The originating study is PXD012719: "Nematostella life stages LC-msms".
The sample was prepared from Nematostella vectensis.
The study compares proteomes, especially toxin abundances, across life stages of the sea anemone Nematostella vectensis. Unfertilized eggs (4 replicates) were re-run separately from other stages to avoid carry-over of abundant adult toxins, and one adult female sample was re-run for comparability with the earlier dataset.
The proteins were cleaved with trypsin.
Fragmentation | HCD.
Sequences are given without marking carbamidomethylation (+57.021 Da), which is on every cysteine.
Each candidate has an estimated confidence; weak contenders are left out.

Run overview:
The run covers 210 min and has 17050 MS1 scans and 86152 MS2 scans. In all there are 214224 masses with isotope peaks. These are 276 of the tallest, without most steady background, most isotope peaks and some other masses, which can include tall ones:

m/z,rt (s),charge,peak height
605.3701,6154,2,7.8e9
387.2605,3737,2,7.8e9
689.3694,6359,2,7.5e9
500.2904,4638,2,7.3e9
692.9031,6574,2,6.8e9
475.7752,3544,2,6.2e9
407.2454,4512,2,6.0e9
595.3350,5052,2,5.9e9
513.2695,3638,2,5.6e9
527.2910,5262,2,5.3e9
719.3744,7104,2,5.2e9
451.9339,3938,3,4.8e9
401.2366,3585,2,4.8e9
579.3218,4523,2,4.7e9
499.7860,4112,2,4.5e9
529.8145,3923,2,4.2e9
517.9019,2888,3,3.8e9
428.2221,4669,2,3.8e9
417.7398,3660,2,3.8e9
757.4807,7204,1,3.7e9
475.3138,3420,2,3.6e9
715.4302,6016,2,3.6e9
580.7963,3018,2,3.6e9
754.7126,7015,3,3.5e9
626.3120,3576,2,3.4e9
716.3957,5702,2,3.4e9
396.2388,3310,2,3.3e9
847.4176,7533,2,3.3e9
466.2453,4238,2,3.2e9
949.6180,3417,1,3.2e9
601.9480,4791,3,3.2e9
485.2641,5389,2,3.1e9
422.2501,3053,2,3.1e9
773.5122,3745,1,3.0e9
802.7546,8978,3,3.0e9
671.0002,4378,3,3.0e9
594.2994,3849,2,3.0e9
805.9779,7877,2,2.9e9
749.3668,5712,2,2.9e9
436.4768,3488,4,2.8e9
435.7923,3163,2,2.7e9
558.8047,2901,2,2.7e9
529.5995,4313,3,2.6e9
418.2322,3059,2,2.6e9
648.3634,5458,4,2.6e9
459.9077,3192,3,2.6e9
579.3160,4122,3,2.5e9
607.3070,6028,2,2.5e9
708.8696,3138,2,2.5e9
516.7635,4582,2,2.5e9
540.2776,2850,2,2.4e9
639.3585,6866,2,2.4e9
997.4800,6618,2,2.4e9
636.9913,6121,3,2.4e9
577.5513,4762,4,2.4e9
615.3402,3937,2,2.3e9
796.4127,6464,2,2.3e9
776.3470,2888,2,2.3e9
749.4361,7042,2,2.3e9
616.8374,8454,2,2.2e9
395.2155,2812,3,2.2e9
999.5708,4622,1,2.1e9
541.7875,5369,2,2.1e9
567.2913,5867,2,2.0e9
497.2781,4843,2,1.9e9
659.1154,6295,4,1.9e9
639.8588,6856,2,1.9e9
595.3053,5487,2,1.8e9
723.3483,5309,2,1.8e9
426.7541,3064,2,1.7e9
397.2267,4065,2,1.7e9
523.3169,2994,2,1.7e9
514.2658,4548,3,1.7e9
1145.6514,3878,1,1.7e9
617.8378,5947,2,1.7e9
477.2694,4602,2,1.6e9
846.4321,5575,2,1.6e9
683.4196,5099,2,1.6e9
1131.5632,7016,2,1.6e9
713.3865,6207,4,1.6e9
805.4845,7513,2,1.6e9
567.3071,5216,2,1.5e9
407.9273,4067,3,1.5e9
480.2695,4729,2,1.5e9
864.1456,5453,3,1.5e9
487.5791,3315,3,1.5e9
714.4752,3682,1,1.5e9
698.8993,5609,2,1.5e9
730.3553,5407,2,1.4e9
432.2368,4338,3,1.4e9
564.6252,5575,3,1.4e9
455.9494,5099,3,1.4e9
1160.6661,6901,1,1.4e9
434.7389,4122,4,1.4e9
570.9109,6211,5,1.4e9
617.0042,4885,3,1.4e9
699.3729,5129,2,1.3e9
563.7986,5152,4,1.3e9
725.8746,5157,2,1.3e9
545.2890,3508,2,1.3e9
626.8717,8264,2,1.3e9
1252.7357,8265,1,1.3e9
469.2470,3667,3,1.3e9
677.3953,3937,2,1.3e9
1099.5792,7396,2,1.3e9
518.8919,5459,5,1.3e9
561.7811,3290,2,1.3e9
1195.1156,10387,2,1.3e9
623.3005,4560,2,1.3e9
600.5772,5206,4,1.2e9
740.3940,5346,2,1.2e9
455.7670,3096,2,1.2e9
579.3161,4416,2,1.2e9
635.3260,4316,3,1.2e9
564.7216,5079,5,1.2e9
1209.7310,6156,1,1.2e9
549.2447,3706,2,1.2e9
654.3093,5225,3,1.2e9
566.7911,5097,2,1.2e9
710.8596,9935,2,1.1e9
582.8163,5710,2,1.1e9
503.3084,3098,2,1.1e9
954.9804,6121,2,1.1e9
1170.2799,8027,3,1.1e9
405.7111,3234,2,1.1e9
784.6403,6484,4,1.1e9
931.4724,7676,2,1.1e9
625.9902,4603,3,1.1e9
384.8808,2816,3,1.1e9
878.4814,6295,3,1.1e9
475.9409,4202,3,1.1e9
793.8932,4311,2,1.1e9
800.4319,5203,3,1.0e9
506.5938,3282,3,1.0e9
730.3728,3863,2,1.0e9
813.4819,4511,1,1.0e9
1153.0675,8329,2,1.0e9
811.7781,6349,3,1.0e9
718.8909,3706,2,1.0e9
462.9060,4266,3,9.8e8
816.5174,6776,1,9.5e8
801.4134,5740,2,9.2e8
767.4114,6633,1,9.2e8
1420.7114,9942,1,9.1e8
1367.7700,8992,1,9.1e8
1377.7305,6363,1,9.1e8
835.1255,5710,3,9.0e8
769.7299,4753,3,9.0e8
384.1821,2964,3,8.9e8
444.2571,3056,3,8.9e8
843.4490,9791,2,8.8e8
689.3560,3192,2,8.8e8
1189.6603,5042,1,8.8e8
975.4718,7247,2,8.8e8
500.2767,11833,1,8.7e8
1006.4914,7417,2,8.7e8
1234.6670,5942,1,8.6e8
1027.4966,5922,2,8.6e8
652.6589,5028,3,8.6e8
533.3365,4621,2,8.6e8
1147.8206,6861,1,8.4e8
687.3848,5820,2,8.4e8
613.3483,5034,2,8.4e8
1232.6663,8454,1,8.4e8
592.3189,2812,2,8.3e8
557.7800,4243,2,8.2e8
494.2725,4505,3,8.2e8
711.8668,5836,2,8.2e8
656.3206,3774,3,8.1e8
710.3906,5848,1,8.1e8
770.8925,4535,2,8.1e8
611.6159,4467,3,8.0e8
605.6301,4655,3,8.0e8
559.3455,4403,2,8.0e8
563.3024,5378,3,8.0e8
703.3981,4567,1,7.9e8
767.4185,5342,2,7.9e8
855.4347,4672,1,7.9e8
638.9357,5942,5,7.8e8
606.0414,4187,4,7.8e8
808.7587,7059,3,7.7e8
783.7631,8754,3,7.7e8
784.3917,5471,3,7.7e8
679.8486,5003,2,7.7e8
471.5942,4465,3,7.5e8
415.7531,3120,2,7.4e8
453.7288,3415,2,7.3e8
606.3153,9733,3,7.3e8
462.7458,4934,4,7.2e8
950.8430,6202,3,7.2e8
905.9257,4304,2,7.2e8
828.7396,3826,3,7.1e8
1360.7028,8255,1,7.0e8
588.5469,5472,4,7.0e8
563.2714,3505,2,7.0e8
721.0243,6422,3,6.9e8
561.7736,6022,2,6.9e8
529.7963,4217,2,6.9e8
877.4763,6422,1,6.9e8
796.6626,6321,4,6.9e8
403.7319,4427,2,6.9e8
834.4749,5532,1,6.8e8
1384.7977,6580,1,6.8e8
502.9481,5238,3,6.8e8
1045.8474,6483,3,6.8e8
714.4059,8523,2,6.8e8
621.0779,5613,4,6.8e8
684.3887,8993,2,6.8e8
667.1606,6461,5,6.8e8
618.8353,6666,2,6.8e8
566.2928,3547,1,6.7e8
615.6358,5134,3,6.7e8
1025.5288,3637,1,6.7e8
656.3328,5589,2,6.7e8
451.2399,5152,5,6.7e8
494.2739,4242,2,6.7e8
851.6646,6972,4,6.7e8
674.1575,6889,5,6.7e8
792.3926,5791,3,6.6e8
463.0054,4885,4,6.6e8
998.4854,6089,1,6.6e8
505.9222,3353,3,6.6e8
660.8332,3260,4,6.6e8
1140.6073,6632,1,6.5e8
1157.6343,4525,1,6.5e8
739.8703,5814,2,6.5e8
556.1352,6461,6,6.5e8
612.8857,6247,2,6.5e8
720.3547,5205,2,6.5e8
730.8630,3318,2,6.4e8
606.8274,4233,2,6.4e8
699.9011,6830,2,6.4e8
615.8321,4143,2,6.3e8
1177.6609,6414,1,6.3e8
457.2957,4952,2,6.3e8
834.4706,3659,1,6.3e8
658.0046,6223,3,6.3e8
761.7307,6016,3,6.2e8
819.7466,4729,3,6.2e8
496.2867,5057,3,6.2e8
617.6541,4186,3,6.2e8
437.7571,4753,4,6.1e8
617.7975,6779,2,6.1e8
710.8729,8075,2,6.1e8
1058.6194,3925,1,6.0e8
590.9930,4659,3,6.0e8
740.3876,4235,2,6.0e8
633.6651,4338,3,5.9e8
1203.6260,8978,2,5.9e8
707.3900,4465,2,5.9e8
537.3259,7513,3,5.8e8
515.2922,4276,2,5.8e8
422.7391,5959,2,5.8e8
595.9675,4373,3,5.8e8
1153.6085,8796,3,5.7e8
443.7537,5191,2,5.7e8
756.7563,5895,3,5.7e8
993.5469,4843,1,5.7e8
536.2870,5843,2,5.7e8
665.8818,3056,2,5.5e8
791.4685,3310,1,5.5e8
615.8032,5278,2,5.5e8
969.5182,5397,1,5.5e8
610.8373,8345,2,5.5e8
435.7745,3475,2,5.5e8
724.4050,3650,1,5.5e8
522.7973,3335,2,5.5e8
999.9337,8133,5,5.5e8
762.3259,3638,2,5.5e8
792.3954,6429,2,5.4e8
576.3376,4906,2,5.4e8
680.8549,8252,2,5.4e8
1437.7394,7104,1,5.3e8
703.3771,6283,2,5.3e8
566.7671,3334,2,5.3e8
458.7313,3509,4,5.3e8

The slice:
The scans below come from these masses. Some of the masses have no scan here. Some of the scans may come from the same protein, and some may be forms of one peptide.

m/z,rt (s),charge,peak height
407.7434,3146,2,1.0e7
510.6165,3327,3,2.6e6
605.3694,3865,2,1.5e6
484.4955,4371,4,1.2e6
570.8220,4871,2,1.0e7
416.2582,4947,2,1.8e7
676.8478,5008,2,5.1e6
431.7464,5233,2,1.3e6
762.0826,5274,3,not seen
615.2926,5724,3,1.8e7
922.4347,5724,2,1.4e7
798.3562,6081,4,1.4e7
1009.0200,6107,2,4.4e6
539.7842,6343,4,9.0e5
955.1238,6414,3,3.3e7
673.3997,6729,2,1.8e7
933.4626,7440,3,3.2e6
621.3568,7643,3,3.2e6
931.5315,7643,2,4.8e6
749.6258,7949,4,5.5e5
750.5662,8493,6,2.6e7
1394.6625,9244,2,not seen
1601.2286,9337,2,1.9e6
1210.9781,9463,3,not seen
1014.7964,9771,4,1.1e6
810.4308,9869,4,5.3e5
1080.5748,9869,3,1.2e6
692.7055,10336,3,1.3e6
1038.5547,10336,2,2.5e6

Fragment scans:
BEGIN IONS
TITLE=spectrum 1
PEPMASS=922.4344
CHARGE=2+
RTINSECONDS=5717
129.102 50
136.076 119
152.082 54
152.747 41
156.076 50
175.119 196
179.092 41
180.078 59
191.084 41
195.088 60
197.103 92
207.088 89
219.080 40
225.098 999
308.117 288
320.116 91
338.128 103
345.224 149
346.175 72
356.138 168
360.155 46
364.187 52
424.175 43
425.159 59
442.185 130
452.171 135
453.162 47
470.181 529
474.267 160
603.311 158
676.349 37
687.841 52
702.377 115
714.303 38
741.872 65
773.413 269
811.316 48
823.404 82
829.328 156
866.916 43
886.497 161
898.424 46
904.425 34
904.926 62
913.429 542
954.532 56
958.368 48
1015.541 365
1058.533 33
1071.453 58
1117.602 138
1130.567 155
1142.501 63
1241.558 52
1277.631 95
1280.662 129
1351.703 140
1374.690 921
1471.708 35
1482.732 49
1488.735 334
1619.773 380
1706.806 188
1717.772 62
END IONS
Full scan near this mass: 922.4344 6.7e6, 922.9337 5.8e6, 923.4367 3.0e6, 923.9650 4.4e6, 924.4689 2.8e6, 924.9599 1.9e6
Candidate: HSMNPFDEIAVEEAVR
Reliability: firm
Ions assigned: y1 at 175.12, internal SM-CO at 191.08, a2 at 197.10, b2-H2O at 207.09, internal SM at 219.08, b2 at 225.10, b3-H2O at 338.13, y3 at 345.22, b3 at 356.14, internal PFD at 360.16, a4 at 442.19, b4-H2O at 452.17, b4 at 470.18, y4 at 474.27, y5 at 603.31, y12(2+) at 687.84, y6 at 702.38, b6 at 714.30, y7 at 773.41, b7-H2O at 811.32, b7 at 829.33, y8 at 886.50, precursor-H2O(2+) at 913.43, b8 at 958.37, y9 at 1015.54, b9 at 1071.45, y10 at 1130.57, b10 at 1142.50, b11 at 1241.56, y11 at 1277.63, y12 at 1374.69, y13-NH3 at 1471.71, y13 at 1488.74, y14 at 1619.77, y15 at 1706.81

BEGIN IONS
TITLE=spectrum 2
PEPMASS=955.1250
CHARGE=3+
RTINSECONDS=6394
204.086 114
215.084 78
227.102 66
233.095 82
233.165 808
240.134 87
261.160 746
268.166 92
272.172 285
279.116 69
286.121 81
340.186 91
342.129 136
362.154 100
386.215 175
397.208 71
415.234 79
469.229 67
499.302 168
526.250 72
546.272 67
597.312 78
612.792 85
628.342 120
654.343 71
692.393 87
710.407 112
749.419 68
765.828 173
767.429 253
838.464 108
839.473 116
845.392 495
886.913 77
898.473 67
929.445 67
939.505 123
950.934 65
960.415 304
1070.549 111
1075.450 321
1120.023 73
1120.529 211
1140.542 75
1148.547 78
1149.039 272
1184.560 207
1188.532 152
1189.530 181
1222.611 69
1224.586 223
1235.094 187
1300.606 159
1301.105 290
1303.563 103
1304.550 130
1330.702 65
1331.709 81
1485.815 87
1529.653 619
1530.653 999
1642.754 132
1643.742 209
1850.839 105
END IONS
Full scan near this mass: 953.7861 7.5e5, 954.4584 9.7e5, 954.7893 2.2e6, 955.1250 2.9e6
Candidate: KYQPNGPLVNSEFYPGWLDHWGEK picked at isotope +2
Reliability: speculative
Other contenders: KYQPNGPLVN(+0.98)SEFYPGWLDHWGEK picked at isotope +1, speculative; KYQPN(+0.98)GPLVNSEFYPGWLDHWGEK picked at isotope +1, speculative
Ions assigned, assuming the first: y10(2+) at 612.79, b8 at 898.47, y10 at 1224.59

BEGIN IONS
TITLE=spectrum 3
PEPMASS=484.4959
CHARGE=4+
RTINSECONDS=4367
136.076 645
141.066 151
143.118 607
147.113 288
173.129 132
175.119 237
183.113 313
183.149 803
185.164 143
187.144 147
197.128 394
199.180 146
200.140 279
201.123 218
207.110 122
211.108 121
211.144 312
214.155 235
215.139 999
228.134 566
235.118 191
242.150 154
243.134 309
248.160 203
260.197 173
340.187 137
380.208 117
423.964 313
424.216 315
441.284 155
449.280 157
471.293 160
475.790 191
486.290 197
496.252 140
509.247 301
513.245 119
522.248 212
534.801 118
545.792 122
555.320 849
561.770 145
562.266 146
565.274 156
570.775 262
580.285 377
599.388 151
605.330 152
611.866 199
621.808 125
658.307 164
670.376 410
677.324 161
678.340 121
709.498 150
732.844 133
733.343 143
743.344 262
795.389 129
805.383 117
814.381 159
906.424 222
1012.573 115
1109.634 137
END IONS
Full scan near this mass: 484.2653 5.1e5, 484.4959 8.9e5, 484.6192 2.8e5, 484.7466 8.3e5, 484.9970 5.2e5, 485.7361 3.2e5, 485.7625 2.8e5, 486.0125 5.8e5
Candidate: ELPLEVNPHTFDSAHTK
Reliability: firm
Ions assigned: y1 at 147.11, a2 at 215.14, b2 at 243.13, y2 at 248.16, b3 at 340.19, y15(4+) at 423.96, y15(4+) isotope at 424.22, y9-H2O(2+) at 513.25, y9(2+) at 522.25, y10-H2O(2+) at 561.77, y10-NH3(2+) at 562.27, y10(2+) at 570.78, y6 at 658.31, y12(2+) at 677.32, y13-H2O(2+) at 732.84, y13-NH3(2+) at 733.34, y7 at 805.38, y8 at 906.42

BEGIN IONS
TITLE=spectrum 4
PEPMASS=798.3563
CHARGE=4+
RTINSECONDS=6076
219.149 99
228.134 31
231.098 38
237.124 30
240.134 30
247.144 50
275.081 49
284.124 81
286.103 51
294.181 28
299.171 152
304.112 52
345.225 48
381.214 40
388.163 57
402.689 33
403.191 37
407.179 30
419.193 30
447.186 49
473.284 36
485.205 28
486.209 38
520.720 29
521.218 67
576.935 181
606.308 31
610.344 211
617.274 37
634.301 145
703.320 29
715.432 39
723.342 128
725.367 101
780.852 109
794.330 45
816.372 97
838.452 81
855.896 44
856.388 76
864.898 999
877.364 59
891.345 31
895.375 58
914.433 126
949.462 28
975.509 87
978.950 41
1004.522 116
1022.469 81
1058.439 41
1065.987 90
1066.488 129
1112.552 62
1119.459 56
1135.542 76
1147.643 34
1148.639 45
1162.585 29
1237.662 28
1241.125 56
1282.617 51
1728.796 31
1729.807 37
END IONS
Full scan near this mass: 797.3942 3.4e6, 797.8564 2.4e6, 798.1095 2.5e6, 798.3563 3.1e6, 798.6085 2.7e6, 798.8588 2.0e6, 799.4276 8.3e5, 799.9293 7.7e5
Candidate: FVCNICTYSSEVPADYFCHLDHQGLR picked at isotope +2
Reliability: firm
Ions assigned: a2 at 219.15, internal NI at 228.13, b2 at 247.14, internal CN at 275.08, internal PAD at 284.12, internal SSE-H2O at 286.10, internal QGL at 299.17, internal SSE at 304.11, y3 at 345.23, internal CNI at 388.16, b3 at 407.18, internal PADY at 447.19, y4 at 473.28, b4 at 521.22, y14(3+) at 576.94, a5 at 606.31, y5 at 610.34, b5-NH3 at 617.27, b5 at 634.30, y11(2+) at 723.34, y6 at 725.37, y12(2+) at 780.85, b6 at 794.33, y13(2+) at 816.37, y7 at 838.45, y14-H2O(2+) at 855.90, y14-NH3(2+) at 856.39, y14(2+) at 864.90, b7-H2O at 877.36, b7 at 895.38, y15(2+) at 914.43, y8 at 975.51, y16(2+) at 978.95, y17(2+) at 1022.47, b8 at 1058.44, y18(2+) at 1065.99, y18(2+) isotope at 1066.49, y9 at 1135.54, y10 at 1282.62, y14 at 1728.80, y14 isotope at 1729.81

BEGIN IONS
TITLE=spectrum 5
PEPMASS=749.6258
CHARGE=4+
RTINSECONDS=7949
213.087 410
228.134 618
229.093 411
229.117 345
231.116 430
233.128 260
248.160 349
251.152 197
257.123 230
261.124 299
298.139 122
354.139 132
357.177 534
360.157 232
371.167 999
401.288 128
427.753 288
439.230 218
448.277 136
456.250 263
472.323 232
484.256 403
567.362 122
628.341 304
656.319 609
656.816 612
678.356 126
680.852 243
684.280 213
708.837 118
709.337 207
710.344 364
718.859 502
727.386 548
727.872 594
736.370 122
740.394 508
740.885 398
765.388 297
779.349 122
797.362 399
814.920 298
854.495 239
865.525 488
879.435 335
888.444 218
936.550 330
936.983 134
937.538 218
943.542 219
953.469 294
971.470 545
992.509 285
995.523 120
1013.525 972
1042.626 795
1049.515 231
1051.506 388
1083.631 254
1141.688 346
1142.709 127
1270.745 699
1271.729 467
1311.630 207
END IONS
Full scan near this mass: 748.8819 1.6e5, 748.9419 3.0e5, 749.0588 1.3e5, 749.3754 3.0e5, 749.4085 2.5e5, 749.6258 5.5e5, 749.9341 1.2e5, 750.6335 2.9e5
Candidate: LHADCSLPDLLEVLSEAHEYSELPVR picked at isotope +3
Reliability: good
Ions assigned: b2 at 251.15, y11-H2O(2+) at 656.32, y11-NH3(2+) at 656.82, b6 at 684.28, y12(2+) at 708.84, y12(2+) isotope at 709.34, y13(2+) at 765.39, b7-H2O at 779.35, b7 at 797.36, y14(2+) at 814.92, y15(2+) at 879.44, y8 at 992.51, b23(2+) at 1311.63

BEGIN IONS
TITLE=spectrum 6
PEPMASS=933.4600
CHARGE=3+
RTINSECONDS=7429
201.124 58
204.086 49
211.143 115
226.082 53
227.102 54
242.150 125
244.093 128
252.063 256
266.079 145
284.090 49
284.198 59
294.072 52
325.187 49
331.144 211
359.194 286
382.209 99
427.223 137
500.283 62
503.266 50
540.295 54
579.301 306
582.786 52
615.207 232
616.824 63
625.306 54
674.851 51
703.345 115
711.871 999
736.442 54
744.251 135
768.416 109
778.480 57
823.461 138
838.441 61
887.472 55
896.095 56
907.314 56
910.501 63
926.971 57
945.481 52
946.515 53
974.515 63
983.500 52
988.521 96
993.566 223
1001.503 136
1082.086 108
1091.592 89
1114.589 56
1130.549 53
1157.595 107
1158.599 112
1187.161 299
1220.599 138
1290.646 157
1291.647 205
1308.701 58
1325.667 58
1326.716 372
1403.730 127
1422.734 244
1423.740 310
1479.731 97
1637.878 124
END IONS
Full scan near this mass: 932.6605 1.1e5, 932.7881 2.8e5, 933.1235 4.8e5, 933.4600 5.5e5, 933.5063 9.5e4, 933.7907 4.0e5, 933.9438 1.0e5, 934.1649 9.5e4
Candidate: LPMTMEQLGQSYGFVLYHTQIPDK picked at isotope +2
Reliability: tentative
Other contenders: LPMTMEQ(+0.98)LGQSYGFVLYHTQIPDK picked at isotope +1, speculative
Ions assigned, assuming the first: b2 at 211.14, y3 at 359.19, y7 at 838.44, y16(2+) at 926.97, y17-H2O(2+) at 974.52, y17(2+) at 983.50, y8 at 1001.50, y9 at 1114.59

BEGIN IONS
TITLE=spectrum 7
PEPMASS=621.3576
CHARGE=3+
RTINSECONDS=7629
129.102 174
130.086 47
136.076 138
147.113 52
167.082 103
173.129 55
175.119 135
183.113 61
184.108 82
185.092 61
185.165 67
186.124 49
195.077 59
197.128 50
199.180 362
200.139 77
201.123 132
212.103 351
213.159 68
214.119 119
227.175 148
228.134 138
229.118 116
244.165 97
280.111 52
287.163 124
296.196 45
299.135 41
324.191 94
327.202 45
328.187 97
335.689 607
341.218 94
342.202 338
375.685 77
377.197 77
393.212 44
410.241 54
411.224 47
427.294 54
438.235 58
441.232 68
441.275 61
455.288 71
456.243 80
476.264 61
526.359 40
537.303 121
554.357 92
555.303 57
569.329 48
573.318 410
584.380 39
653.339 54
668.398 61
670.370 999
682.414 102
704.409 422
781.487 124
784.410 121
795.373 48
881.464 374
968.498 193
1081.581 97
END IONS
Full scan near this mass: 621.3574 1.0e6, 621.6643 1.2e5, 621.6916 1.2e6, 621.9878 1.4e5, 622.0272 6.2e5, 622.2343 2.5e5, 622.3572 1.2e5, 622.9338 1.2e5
Candidate: LLDLVQVLSPNPPVMAR
Reliability: firm
Ions assigned: internal SP-H2O at 167.08, internal LS-CO at 173.13, y1 at 175.12, internal LS-H2O at 183.11, internal PN-CO at 184.11, internal SP at 185.09, internal LV-CO at 185.17, internal PV at 197.13, a2 at 199.18, internal VQ-CO at 200.14, internal LS at 201.12, internal PN at 212.10, internal LV at 213.16, b2 at 227.18, internal VQ at 228.13, internal LD at 229.12, y5(2+) at 287.16, internal SPN at 299.14, b3-H2O at 324.19, internal VQV at 327.20, internal DLV at 328.19, y6(2+) at 335.69, internal LVQ at 341.22, b3 at 342.20, y3 at 377.20, a4 at 427.29, y8(2+) at 441.23, b4 at 455.29, internal DLVQ at 456.24, y4 at 476.26, a5 at 526.36, b5 at 554.36, y5 at 573.32, y6-NH3 at 653.34, y6 at 670.37, b6 at 682.41, b7 at 781.49, y7 at 784.41, y8 at 881.46, y9 at 968.50, y10 at 1081.58

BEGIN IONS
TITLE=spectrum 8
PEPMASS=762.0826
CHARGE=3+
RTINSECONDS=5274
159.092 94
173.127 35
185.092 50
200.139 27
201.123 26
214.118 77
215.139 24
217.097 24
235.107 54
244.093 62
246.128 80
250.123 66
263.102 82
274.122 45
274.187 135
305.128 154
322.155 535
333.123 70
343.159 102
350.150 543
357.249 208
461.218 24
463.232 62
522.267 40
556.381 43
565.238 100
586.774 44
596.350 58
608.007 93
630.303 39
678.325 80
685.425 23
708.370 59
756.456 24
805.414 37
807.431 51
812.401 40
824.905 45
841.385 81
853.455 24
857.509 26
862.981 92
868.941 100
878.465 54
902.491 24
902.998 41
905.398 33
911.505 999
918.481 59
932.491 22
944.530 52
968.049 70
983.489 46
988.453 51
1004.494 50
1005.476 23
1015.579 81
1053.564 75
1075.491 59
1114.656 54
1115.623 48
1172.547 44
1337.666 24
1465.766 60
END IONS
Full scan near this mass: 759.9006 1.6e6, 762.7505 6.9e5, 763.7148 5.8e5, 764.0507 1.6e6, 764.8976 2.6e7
Candidate: WYIPPQQASVVASTAEAKPLK
Reliability: firm
Ions assigned: immonium W at 159.09, internal AK at 200.14, a2 at 322.16, b2 at 350.15, y3 at 357.25, b3 at 463.23, internal PPQQA at 522.27, y5 at 556.38, y18(3+) at 608.01, y6 at 685.43, y7 at 756.46, y8 at 857.51, y17(2+) at 862.98, y18-NH3(2+) at 903.00, y18(2+) at 911.51, y19(2+) at 968.05, y10 at 1015.58, y11 at 1114.66

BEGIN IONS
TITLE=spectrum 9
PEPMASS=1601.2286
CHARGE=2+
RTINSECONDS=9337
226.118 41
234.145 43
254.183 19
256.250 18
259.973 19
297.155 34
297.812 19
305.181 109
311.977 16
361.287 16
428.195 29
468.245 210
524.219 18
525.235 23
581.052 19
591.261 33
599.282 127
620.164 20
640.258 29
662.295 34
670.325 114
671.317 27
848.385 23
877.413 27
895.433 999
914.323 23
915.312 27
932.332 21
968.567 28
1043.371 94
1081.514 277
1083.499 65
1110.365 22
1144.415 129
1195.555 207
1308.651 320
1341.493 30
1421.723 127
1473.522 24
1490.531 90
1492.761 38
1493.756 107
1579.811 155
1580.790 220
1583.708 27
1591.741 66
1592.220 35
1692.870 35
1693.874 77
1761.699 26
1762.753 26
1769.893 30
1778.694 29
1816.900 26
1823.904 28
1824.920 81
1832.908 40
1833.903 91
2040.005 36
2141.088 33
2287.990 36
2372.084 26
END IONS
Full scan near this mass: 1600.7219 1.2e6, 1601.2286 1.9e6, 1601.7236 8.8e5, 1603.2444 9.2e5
Candidate: QAIDDDCNQTSQMLSAILNWPQAMYASK picked at isotope +2
Reliability: good
Ions assigned: internal PQ at 226.12, y2 at 234.15, internal PQA at 297.16, y3 at 305.18, internal PQAM at 428.20, y4 at 468.25, b5-H2O at 525.24, internal PQAMY at 591.26, y5 at 599.28, b6-H2O at 640.26, internal PQAMYA at 662.30, y6 at 670.33, y8 at 895.43, b8-H2O at 914.32, b8-NH3 at 915.31, b8 at 932.33, b9-NH3 at 1043.37, y9 at 1081.51, b10-NH3 at 1144.42, y10 at 1195.56, y11 at 1308.65, y12 at 1421.72, y13 at 1492.76, y13 isotope at 1493.76, y15 at 1692.87, y15 isotope at 1693.87, b16-NH3 at 1761.70, y16 at 1823.90, y16 isotope at 1824.92, b20-NH3 at 2287.99

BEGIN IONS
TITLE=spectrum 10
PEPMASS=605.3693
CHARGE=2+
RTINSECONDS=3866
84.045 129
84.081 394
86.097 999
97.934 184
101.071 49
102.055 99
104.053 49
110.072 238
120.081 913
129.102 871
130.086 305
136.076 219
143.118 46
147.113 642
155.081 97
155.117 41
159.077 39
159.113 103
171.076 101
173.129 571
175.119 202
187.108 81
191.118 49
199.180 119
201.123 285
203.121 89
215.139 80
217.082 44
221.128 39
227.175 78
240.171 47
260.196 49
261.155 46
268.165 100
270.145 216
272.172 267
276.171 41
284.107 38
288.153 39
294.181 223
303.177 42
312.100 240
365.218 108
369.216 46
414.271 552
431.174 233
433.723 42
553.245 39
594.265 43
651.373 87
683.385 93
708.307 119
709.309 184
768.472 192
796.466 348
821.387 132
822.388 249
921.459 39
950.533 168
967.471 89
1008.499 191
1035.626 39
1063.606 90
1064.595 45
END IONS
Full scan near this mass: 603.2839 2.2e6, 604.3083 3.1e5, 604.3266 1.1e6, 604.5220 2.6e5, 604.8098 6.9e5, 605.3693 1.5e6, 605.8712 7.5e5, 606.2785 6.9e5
Candidate: no confident match

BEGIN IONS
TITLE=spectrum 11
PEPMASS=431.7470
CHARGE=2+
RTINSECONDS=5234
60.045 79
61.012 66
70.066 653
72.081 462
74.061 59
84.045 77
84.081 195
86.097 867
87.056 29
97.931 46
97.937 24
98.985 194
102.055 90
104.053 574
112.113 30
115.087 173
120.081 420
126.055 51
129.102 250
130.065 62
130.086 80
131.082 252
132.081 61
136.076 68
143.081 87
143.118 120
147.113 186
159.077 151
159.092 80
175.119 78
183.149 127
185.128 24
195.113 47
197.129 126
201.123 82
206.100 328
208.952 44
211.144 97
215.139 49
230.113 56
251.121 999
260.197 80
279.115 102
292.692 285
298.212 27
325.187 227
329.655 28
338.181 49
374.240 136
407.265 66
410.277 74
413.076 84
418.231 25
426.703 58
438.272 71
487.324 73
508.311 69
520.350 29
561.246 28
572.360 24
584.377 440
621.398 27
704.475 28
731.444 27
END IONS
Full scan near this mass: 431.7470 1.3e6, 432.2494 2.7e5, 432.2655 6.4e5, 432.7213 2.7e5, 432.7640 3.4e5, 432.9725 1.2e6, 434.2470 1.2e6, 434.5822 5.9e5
Candidate: MFPLNLK
Reliability: firm
Ions assigned: immonium P at 70.07, immonium K-NH3 at 84.08, immonium L/I at 86.10, immonium N at 87.06, immonium M at 104.05, immonium F at 120.08, y1-H2O at 129.10, y1-NH3 at 130.09, y1 at 147.11, internal PL-CO at 183.15, internal PL at 211.14, a2 at 251.12, y2 at 260.20, b2 at 279.12, y5(2+) at 292.69, internal PLN at 325.19, y3 at 374.24, internal PLNL at 438.27, y4 at 487.32, y5 at 584.38, y6 at 731.44

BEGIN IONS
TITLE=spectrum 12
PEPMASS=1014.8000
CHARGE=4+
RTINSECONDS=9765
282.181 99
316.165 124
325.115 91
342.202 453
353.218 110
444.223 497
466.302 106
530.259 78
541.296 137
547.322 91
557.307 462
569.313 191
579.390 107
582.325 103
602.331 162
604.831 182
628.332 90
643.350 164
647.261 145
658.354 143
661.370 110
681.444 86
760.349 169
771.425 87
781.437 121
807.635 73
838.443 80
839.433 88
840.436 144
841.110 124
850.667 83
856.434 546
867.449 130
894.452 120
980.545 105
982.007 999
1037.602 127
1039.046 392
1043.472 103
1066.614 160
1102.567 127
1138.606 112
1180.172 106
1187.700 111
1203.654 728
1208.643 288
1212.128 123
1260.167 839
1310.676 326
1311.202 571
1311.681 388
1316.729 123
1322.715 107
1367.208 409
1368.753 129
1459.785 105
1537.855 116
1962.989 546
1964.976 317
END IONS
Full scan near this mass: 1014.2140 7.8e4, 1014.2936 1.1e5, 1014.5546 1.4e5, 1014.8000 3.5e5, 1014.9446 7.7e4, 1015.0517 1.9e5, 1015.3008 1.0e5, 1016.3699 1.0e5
Candidate: DLLQASDIPLAAIITPFAQIPAEEGYLPIVNHGASGPVR picked at isotope +2
Reliability: good
Ions assigned: internal PLA at 282.18, internal PFA at 316.17, b3 at 342.20, internal PLAA at 353.22, internal PFAQ at 444.22, internal PLAAI at 466.30, b5 at 541.30, internal PFAQI at 557.31, y6-NH3 at 569.31, y12(2+) at 602.33, b6 at 628.33, y7 at 643.35, internal PAEEGY at 647.26, b8-H2O at 838.44, y24(3+) at 840.44, b8 at 856.43, y9 at 894.45, y19(2+) at 982.01, y21(2+) at 1102.57, y12 at 1203.65, b12 at 1208.64, y24(2+) at 1260.17, y25(2+) at 1310.68, y13 at 1316.73, y26(2+) at 1367.21, y19 at 1962.99

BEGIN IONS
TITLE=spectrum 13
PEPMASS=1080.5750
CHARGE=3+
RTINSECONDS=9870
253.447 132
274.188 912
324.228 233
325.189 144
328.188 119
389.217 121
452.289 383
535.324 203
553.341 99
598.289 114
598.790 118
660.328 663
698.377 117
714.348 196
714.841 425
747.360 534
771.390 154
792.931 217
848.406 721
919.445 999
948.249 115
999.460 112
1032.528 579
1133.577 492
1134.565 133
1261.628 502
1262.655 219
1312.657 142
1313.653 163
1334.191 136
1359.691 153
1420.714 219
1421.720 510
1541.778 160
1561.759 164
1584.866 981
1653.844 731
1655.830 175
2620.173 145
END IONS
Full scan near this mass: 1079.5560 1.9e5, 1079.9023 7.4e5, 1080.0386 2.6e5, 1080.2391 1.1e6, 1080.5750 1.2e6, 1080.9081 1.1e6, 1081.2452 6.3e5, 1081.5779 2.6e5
Candidate: KWEGNPADTTLVDLLPLLQTIATSGVDDVR picked at isotope +2
Reliability: good
Ions assigned: y2 at 274.19, internal LLP at 324.23, internal LVD at 328.19, y3 at 389.22, internal PLLQ at 452.29, b11-H2O(2+) at 598.29, b11-NH3(2+) at 598.79, y6 at 660.33, b13(2+) at 714.35, y7 at 747.36, y15(2+) at 792.93, y8 at 848.41, y9 at 919.45, b9 at 999.46, y10 at 1032.53, y11 at 1133.58, y12 at 1261.63, b12 at 1312.66, b12 isotope at 1313.65, y15 at 1584.87, b15 at 1653.84

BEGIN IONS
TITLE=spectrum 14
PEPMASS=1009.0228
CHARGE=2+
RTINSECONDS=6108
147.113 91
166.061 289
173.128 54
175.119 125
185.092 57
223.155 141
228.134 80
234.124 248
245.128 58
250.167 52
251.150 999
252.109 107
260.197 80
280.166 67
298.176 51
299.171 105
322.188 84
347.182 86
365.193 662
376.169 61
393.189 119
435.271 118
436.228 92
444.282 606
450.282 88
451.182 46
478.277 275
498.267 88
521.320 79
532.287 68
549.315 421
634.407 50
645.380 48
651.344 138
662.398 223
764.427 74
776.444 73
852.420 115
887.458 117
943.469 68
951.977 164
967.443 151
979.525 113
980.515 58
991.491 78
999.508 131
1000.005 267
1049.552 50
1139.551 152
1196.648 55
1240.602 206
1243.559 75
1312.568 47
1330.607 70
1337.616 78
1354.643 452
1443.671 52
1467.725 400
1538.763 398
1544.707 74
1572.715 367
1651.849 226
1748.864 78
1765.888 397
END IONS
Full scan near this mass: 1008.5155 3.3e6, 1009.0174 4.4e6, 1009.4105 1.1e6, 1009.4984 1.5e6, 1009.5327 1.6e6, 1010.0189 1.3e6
Candidate: IHNLALNTCSQLSELFR picked at isotope +1
Reliability: firm
Ions assigned: y1 at 175.12, a2 at 223.16, internal NL at 228.13, b2 at 251.15, internal HN at 252.11, internal NLA at 299.17, y2 at 322.19, b3-H2O at 347.18, b3 at 365.19, y3 at 435.27, internal HNLA at 436.23, a4 at 450.28, b4 at 478.28, a5 at 521.32, b5-NH3 at 532.29, b5 at 549.32, a6 at 634.41, y5 at 651.34, b6 at 662.40, y6 at 764.43, b7 at 776.44, y16-NH3(2+) at 943.47, y16(2+) at 951.98, y8 at 979.53, precursor-H2O(2+) at 999.51, precursor-NH3(2+) at 1000.01, y9 at 1139.55, y10 at 1240.60, y11-NH3 at 1337.62, y11 at 1354.64, y12 at 1467.73, y13 at 1538.76, y14 at 1651.85, y15-NH3 at 1748.86, y15 at 1765.89

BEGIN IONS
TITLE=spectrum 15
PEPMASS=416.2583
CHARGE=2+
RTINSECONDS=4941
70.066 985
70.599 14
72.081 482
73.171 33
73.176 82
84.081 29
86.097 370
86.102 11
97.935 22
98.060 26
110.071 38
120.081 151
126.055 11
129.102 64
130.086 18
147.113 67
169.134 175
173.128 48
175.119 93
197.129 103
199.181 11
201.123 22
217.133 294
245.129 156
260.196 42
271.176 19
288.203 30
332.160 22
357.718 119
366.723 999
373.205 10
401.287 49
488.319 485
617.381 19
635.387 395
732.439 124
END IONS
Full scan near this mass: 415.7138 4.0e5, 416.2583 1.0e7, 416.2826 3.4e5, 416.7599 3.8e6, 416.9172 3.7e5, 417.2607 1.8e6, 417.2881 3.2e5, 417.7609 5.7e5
Candidate: VPFSILR
Reliability: firm
Ions assigned: immonium P at 70.07, immonium V at 72.08, immonium L/I at 86.10, immonium F at 120.08, a2 at 169.13, internal SI-CO at 173.13, y1 at 175.12, b2 at 197.13, internal SI at 201.12, internal PF-CO at 217.13, internal PF at 245.13, y2-NH3 at 271.18, y2 at 288.20, internal PFS at 332.16, y6-H2O(2+) at 357.72, y6(2+) at 366.72, y3 at 401.29, y4 at 488.32, y5-H2O at 617.38, y5 at 635.39, y6 at 732.44

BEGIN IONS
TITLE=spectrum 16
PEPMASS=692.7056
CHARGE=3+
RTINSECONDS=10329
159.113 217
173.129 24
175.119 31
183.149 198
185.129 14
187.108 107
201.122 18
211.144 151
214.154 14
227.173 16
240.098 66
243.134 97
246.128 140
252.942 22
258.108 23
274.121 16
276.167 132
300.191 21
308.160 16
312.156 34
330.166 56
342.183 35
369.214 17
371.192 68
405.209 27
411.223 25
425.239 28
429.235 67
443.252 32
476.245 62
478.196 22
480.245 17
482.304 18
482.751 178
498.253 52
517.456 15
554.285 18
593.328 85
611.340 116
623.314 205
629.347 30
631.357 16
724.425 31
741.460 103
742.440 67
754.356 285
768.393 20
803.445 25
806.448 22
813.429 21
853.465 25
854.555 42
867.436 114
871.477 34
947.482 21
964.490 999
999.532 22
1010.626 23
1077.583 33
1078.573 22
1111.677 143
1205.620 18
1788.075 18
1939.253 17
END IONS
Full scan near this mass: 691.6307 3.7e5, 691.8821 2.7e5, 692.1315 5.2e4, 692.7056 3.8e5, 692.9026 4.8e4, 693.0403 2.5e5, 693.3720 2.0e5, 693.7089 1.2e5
Candidate: SVIESLLEQIPLMFAETR
Reliability: firm
Ions assigned: a2 at 159.11, internal SL-CO at 173.13, y1 at 175.12, internal IP-CO at 183.15, b2 at 187.11, internal SL at 201.12, internal IP at 211.14, internal EQ-H2O at 240.10, internal IE at 243.13, internal EQ at 258.11, y2 at 276.17, b3 at 300.19, y5(2+) at 312.16, internal IES at 330.17, internal PLM at 342.18, internal LEQ at 371.19, y3 at 405.21, b4-H2O at 411.22, b4 at 429.24, internal IESL at 443.25, y4 at 476.25, y8(2+) at 482.75, b5-H2O at 498.25, b6-H2O at 611.34, y5 at 623.31, b6 at 629.35, b7-H2O at 724.43, b7 at 742.44, y6 at 754.36, b8-H2O at 853.47, y7 at 867.44, b8 at 871.48, y8-NH3 at 947.48, y8 at 964.49, b9 at 999.53, y9 at 1077.58, y10 at 1205.62

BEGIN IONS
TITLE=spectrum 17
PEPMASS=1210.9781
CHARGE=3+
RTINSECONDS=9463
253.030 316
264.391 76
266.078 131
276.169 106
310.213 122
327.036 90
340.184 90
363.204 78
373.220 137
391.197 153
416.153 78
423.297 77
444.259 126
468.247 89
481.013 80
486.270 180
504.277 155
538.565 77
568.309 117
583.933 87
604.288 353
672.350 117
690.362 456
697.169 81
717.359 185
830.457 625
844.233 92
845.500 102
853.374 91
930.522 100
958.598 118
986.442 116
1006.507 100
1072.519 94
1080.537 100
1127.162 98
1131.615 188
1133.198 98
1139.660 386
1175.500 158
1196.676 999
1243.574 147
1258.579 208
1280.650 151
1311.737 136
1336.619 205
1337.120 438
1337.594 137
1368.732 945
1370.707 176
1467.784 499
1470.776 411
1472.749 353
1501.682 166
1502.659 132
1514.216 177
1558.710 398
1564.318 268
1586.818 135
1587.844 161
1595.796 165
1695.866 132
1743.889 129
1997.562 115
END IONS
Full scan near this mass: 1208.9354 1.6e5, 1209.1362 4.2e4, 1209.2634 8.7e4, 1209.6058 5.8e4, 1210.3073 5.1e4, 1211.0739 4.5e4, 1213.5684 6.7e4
Candidate: TAAFLWPALVHIMDQ(+0.98)PELQVGDGPIVLICAPTR picked at isotope +1
Reliability: good
Ions assigned: y2 at 276.17, internal PIV at 310.21, a4 at 363.20, y3 at 373.22, b4 at 391.20, internal PIVL at 423.30, y4 at 444.26, internal PELQ at 468.25, b5-H2O at 486.27, b5 at 504.28, y5 at 604.29, b6-H2O at 672.35, b6 at 690.36, y7 at 830.46, y10 at 1139.66, y11 at 1196.68, y23(2+) at 1280.65, y13 at 1368.73, y14 at 1467.78, y27(2+) at 1470.78, b15 at 1695.87

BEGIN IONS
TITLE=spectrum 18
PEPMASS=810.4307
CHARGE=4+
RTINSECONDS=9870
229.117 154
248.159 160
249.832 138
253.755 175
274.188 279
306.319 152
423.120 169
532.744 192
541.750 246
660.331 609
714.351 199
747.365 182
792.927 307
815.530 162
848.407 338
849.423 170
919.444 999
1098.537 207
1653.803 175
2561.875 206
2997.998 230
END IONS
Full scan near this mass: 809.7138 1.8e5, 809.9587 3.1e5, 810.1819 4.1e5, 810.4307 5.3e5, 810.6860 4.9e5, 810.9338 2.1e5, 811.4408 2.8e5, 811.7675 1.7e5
Candidate: KWEGNPADTTLVDLLPLLQTIATSGVDDVR picked at isotope +1
Reliability: tentative
Ions assigned: internal DL at 229.12, y2 at 274.19, b10-H2O(2+) at 541.75, y6 at 660.33, b13(2+) at 714.35, y7 at 747.37, y15(2+) at 792.93, y8 at 848.41, y9 at 919.44

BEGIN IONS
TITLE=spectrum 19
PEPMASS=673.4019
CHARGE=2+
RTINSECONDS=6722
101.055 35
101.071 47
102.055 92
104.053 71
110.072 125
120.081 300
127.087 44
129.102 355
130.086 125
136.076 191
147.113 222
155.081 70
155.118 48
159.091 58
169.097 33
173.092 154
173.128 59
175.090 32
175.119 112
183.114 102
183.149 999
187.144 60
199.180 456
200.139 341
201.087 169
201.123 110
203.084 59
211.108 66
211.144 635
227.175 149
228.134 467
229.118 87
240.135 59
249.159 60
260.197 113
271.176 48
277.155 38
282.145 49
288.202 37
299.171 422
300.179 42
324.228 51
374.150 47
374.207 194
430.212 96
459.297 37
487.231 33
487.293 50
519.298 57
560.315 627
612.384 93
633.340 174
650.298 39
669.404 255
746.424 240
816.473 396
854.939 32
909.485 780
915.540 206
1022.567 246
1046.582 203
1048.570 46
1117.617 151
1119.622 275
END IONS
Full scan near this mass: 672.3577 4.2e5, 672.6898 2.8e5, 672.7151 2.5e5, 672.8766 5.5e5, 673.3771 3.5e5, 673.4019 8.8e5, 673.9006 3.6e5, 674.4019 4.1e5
Candidate: LLPLYINCVLK
Reliability: firm
Ions assigned: y1-H2O at 129.10, y1-NH3 at 130.09, immonium Y at 136.08, y1 at 147.11, a2 at 199.18, b2 at 227.18, y2 at 260.20, b3 at 324.23, internal NCV at 374.15, internal PLY at 374.21, internal INCV at 487.23, internal LPLY at 487.29, y4 at 519.30, y9(2+) at 560.32, y5 at 633.34, y6 at 746.42, y7 at 909.49, y8 at 1022.57, y9 at 1119.62

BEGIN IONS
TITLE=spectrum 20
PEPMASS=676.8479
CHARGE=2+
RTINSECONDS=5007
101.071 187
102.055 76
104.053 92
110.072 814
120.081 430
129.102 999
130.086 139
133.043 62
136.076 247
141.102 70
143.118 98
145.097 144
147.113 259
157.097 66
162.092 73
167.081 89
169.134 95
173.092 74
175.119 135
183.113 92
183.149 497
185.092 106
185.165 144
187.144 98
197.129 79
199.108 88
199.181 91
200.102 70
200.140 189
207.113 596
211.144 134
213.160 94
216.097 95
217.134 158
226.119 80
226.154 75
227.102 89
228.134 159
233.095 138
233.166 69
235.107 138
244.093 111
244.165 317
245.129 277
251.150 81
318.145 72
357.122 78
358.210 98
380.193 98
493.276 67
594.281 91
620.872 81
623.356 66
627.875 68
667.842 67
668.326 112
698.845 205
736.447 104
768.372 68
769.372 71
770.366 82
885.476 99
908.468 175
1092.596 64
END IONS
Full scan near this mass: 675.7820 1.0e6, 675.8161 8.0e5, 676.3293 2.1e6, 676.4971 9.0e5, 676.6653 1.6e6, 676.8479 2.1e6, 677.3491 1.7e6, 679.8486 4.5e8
Candidate: EMNELLEHLPK
Reliability: firm
Ions assigned: a1 at 102.06, immonium M at 104.05, immonium H at 110.07, y1-H2O at 129.10, y1-NH3 at 130.09, y1 at 147.11, y2-H2O at 226.15, a2 at 233.10, y2 at 244.17, b3-H2O at 357.12, internal LEH at 380.19, internal LLEH at 493.28, y5 at 623.36, precursor-H2O(2+) at 667.84, precursor-NH3(2+) at 668.33, y6 at 736.45, y9 at 1092.60

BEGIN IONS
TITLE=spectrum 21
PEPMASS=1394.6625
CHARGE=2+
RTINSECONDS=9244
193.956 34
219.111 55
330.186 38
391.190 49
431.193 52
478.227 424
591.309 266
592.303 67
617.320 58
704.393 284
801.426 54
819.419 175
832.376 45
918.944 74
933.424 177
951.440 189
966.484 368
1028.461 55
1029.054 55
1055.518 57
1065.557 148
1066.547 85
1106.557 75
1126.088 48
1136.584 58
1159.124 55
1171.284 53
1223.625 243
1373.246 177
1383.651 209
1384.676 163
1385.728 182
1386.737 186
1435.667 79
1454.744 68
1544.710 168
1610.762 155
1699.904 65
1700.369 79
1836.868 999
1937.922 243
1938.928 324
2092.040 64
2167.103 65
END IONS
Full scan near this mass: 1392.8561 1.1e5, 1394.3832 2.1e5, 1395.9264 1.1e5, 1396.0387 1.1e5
Candidate: FAETSSGGLTPENLCSAVFDILSSER picked at isotope +1
Reliability: firm
Ions assigned: b2 at 219.11, y3 at 391.19, b4-H2O at 431.19, y4 at 478.23, y5 at 591.31, y6 at 704.39, y7 at 819.42, b9-H2O at 832.38, y16(2+) at 918.94, b10-H2O at 933.42, b10 at 951.44, y8 at 966.48, y9 at 1065.56, y10 at 1136.58, y11 at 1223.63, y12 at 1383.65, y14 at 1610.76, y16 at 1836.87, y17 at 1937.92, y17 isotope at 1938.93

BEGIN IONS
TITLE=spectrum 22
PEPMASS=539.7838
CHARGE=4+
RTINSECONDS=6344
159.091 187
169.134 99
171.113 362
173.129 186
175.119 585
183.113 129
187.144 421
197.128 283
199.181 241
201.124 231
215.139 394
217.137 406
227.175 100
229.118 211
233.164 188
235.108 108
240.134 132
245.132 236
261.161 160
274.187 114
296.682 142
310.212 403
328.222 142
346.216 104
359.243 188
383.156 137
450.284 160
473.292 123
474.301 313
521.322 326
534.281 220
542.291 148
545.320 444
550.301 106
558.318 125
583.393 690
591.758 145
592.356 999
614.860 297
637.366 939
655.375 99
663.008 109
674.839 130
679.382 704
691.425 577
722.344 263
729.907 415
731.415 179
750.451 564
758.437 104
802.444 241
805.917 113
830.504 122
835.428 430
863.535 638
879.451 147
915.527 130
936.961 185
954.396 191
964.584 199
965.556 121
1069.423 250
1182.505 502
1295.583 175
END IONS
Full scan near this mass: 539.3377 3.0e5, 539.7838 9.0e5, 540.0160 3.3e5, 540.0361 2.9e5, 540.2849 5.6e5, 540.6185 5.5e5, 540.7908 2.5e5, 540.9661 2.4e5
Candidate: AVLDFYRQEDDIVAAFKR
Reliability: firm
Ions assigned: b2 at 171.11, y1 at 175.12, y4(2+) at 261.16, y5(2+) at 296.68, y6(2+) at 346.22, y3 at 450.28, y4 at 521.32, y5 at 592.36, y6 at 691.43, y13(2+) at 805.92, y14(2+) at 879.45, y15(2+) at 936.96

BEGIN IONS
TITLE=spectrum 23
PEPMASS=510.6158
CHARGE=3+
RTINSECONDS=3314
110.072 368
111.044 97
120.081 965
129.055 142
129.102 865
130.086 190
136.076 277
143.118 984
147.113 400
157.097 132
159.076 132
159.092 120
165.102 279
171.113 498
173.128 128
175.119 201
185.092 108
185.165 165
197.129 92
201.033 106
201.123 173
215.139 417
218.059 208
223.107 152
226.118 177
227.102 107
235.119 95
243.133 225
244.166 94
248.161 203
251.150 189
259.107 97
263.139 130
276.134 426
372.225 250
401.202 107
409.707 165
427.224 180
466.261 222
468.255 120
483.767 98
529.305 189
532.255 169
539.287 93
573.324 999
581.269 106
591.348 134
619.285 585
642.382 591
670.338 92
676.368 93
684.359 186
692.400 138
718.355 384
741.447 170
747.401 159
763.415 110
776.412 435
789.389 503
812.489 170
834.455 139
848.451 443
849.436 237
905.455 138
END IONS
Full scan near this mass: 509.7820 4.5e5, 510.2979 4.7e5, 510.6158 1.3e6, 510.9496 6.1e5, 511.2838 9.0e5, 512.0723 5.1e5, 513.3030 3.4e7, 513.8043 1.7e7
Candidate: KIASEIVAVSCGPAK
Reliability: firm
Ions assigned: y1-H2O at 129.10, y1-NH3 at 130.09, y1 at 147.11, y2-NH3 at 201.12, internal GPA at 226.12, y4 at 372.23, internal IASE at 401.20, b5 at 529.31, y5 at 532.26, y6 at 619.29, b6 at 642.38, y7 at 718.36, b7 at 741.45, y8 at 789.39, b8 at 812.49

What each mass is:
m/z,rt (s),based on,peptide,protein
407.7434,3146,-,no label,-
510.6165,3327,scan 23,KIASEIVAVSCGPAK,Electron transfer flavoprotein subunit beta (A7SRQ1)
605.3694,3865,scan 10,no label,-
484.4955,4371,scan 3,ELPLEVNPHTFDSAHTK,Activating signal cointegrator 1 complex subunit 3 (A7RPC5)
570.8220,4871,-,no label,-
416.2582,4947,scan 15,VPFSILR,Beta-galactosidase (A7RQV8)
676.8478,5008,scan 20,EMNELLEHLPK,Protein transport protein Sec24C (A7S3D9)
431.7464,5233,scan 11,MFPLNLK,Beta-galactosidase (A7RQV8)
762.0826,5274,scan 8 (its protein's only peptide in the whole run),WYIPPQQASVVASTAEAKPLK,Arf-GAP domain-containing protein (A7RTM9) (rests on one peptide)
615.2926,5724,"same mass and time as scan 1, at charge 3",HSMNPFDEIAVEEAVR,Electron transfer flavoprotein subunit beta (A7SRQ1)
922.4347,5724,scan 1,HSMNPFDEIAVEEAVR,Electron transfer flavoprotein subunit beta (A7SRQ1)
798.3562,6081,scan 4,FVCNICTYSSEVPADYFCHLDHQGLR picked at isotope +2,Protein transport protein Sec24C (A7S3D9)
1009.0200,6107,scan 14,IHNLALNTCSQLSELFR picked at isotope +1,Protein transport protein Sec24C (A7S3D9)
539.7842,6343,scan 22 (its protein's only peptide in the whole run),AVLDFYRQEDDIVAAFKR,Mitochondrial import inner membrane translocase subunit TIM50 (A7SL29) (rests on one peptide)
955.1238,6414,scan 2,KYQPNGPLVNSEFYPGWLDHWGEK picked at isotope +2 (only a guess),"Beta-galactosidase (A7RQV8), if the peptide is right"
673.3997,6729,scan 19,LLPLYINCVLK,Protein transport protein Sec24C (A7S3D9)
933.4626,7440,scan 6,LPMTMEQLGQSYGFVLYHTQIPDK picked at isotope +2 (uncertain),Beta-galactosidase (A7RQV8)
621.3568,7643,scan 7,LLDLVQVLSPNPPVMAR,Beta-galactosidase (A7RQV8)
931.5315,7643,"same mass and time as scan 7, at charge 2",LLDLVQVLSPNPPVMAR,Beta-galactosidase (A7RQV8)
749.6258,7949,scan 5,LHADCSLPDLLEVLSEAHEYSELPVR picked at isotope +3,Activating signal cointegrator 1 complex subunit 3 (A7RPC5)
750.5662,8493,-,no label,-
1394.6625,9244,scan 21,FAETSSGGLTPENLCSAVFDILSSER picked at isotope +1,Activating signal cointegrator 1 complex subunit 3 (A7RPC5)
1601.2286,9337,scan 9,QAIDDDCNQTSQMLSAILNWPQAMYASK picked at isotope +2,Electron transfer flavoprotein subunit beta (A7SRQ1)
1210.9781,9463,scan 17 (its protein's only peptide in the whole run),TAAFLWPALVHIMDQ(+0.98)PELQVGDGPIVLICAPTR picked at isotope +1,ATP-dependent RNA helicase DDX42 (A7RY08) (rests on one peptide)
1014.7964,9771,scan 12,DLLQASDIPLAAIITPFAQIPAEEGYLPIVNHGASGPVR picked at isotope +2,Protein transport protein Sec24C (A7S3D9)
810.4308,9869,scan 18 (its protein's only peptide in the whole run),KWEGNPADTTLVDLLPLLQTIATSGVDDVR picked at isotope +1 (uncertain),"Mitochondrial import inner membrane translocase subunit TIM50 (A7SL29), if the peptide is right (rests on one peptide)"
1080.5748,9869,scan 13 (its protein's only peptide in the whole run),KWEGNPADTTLVDLLPLLQTIATSGVDDVR picked at isotope +2,Mitochondrial import inner membrane translocase subunit TIM50 (A7SL29) (rests on one peptide)
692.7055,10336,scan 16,SVIESLLEQIPLMFAETR,Protein transport protein Sec24C (A7S3D9)
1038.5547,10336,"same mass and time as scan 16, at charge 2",SVIESLLEQIPLMFAETR,Protein transport protein Sec24C (A7S3D9)

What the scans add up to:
- Scans 1, 9 and 23: 3 peptides of Electron transfer flavoprotein subunit beta (NEMVEDRAFT_v1g192806, A7SRQ1). These scans cover residues 36-51, 56-70 and 125-152 of its 255 residues.
- Scans 3, 5 and 21: 3 peptides of Activating signal cointegrator 1 complex subunit 3 (NEMVEDRAFT_v1g88887, A7RPC5). These scans cover residues 238-263, 1841-1866 and 1879-1895 of its 2187 residues.
- Scans 4, 12, 14, 16, 19 and 20: 6 peptides of Protein transport protein Sec24C (NEMVEDRAFT_v1g103120, A7S3D9). These scans cover residues 225-263, 284-309, 365-375, 435-452, 663-679 and 742-752 of its 934 residues.
- Scans 6, 7, 11 and 15: 4 peptides of Beta-galactosidase (NEMVEDRAFT_v1g161675, A7RQV8). These scans cover residues 246-252, 381-421 and 507-513 of its 675 residues. Scan 2 may belong here too.
- Scans 13 and 22: 2 peptides of Mitochondrial import inner membrane translocase subunit TIM50 (NEMVEDRAFT_v1g122269, A7SL29). These scans cover residues 142-189 of its 221 residues. Scan 18 may belong here too.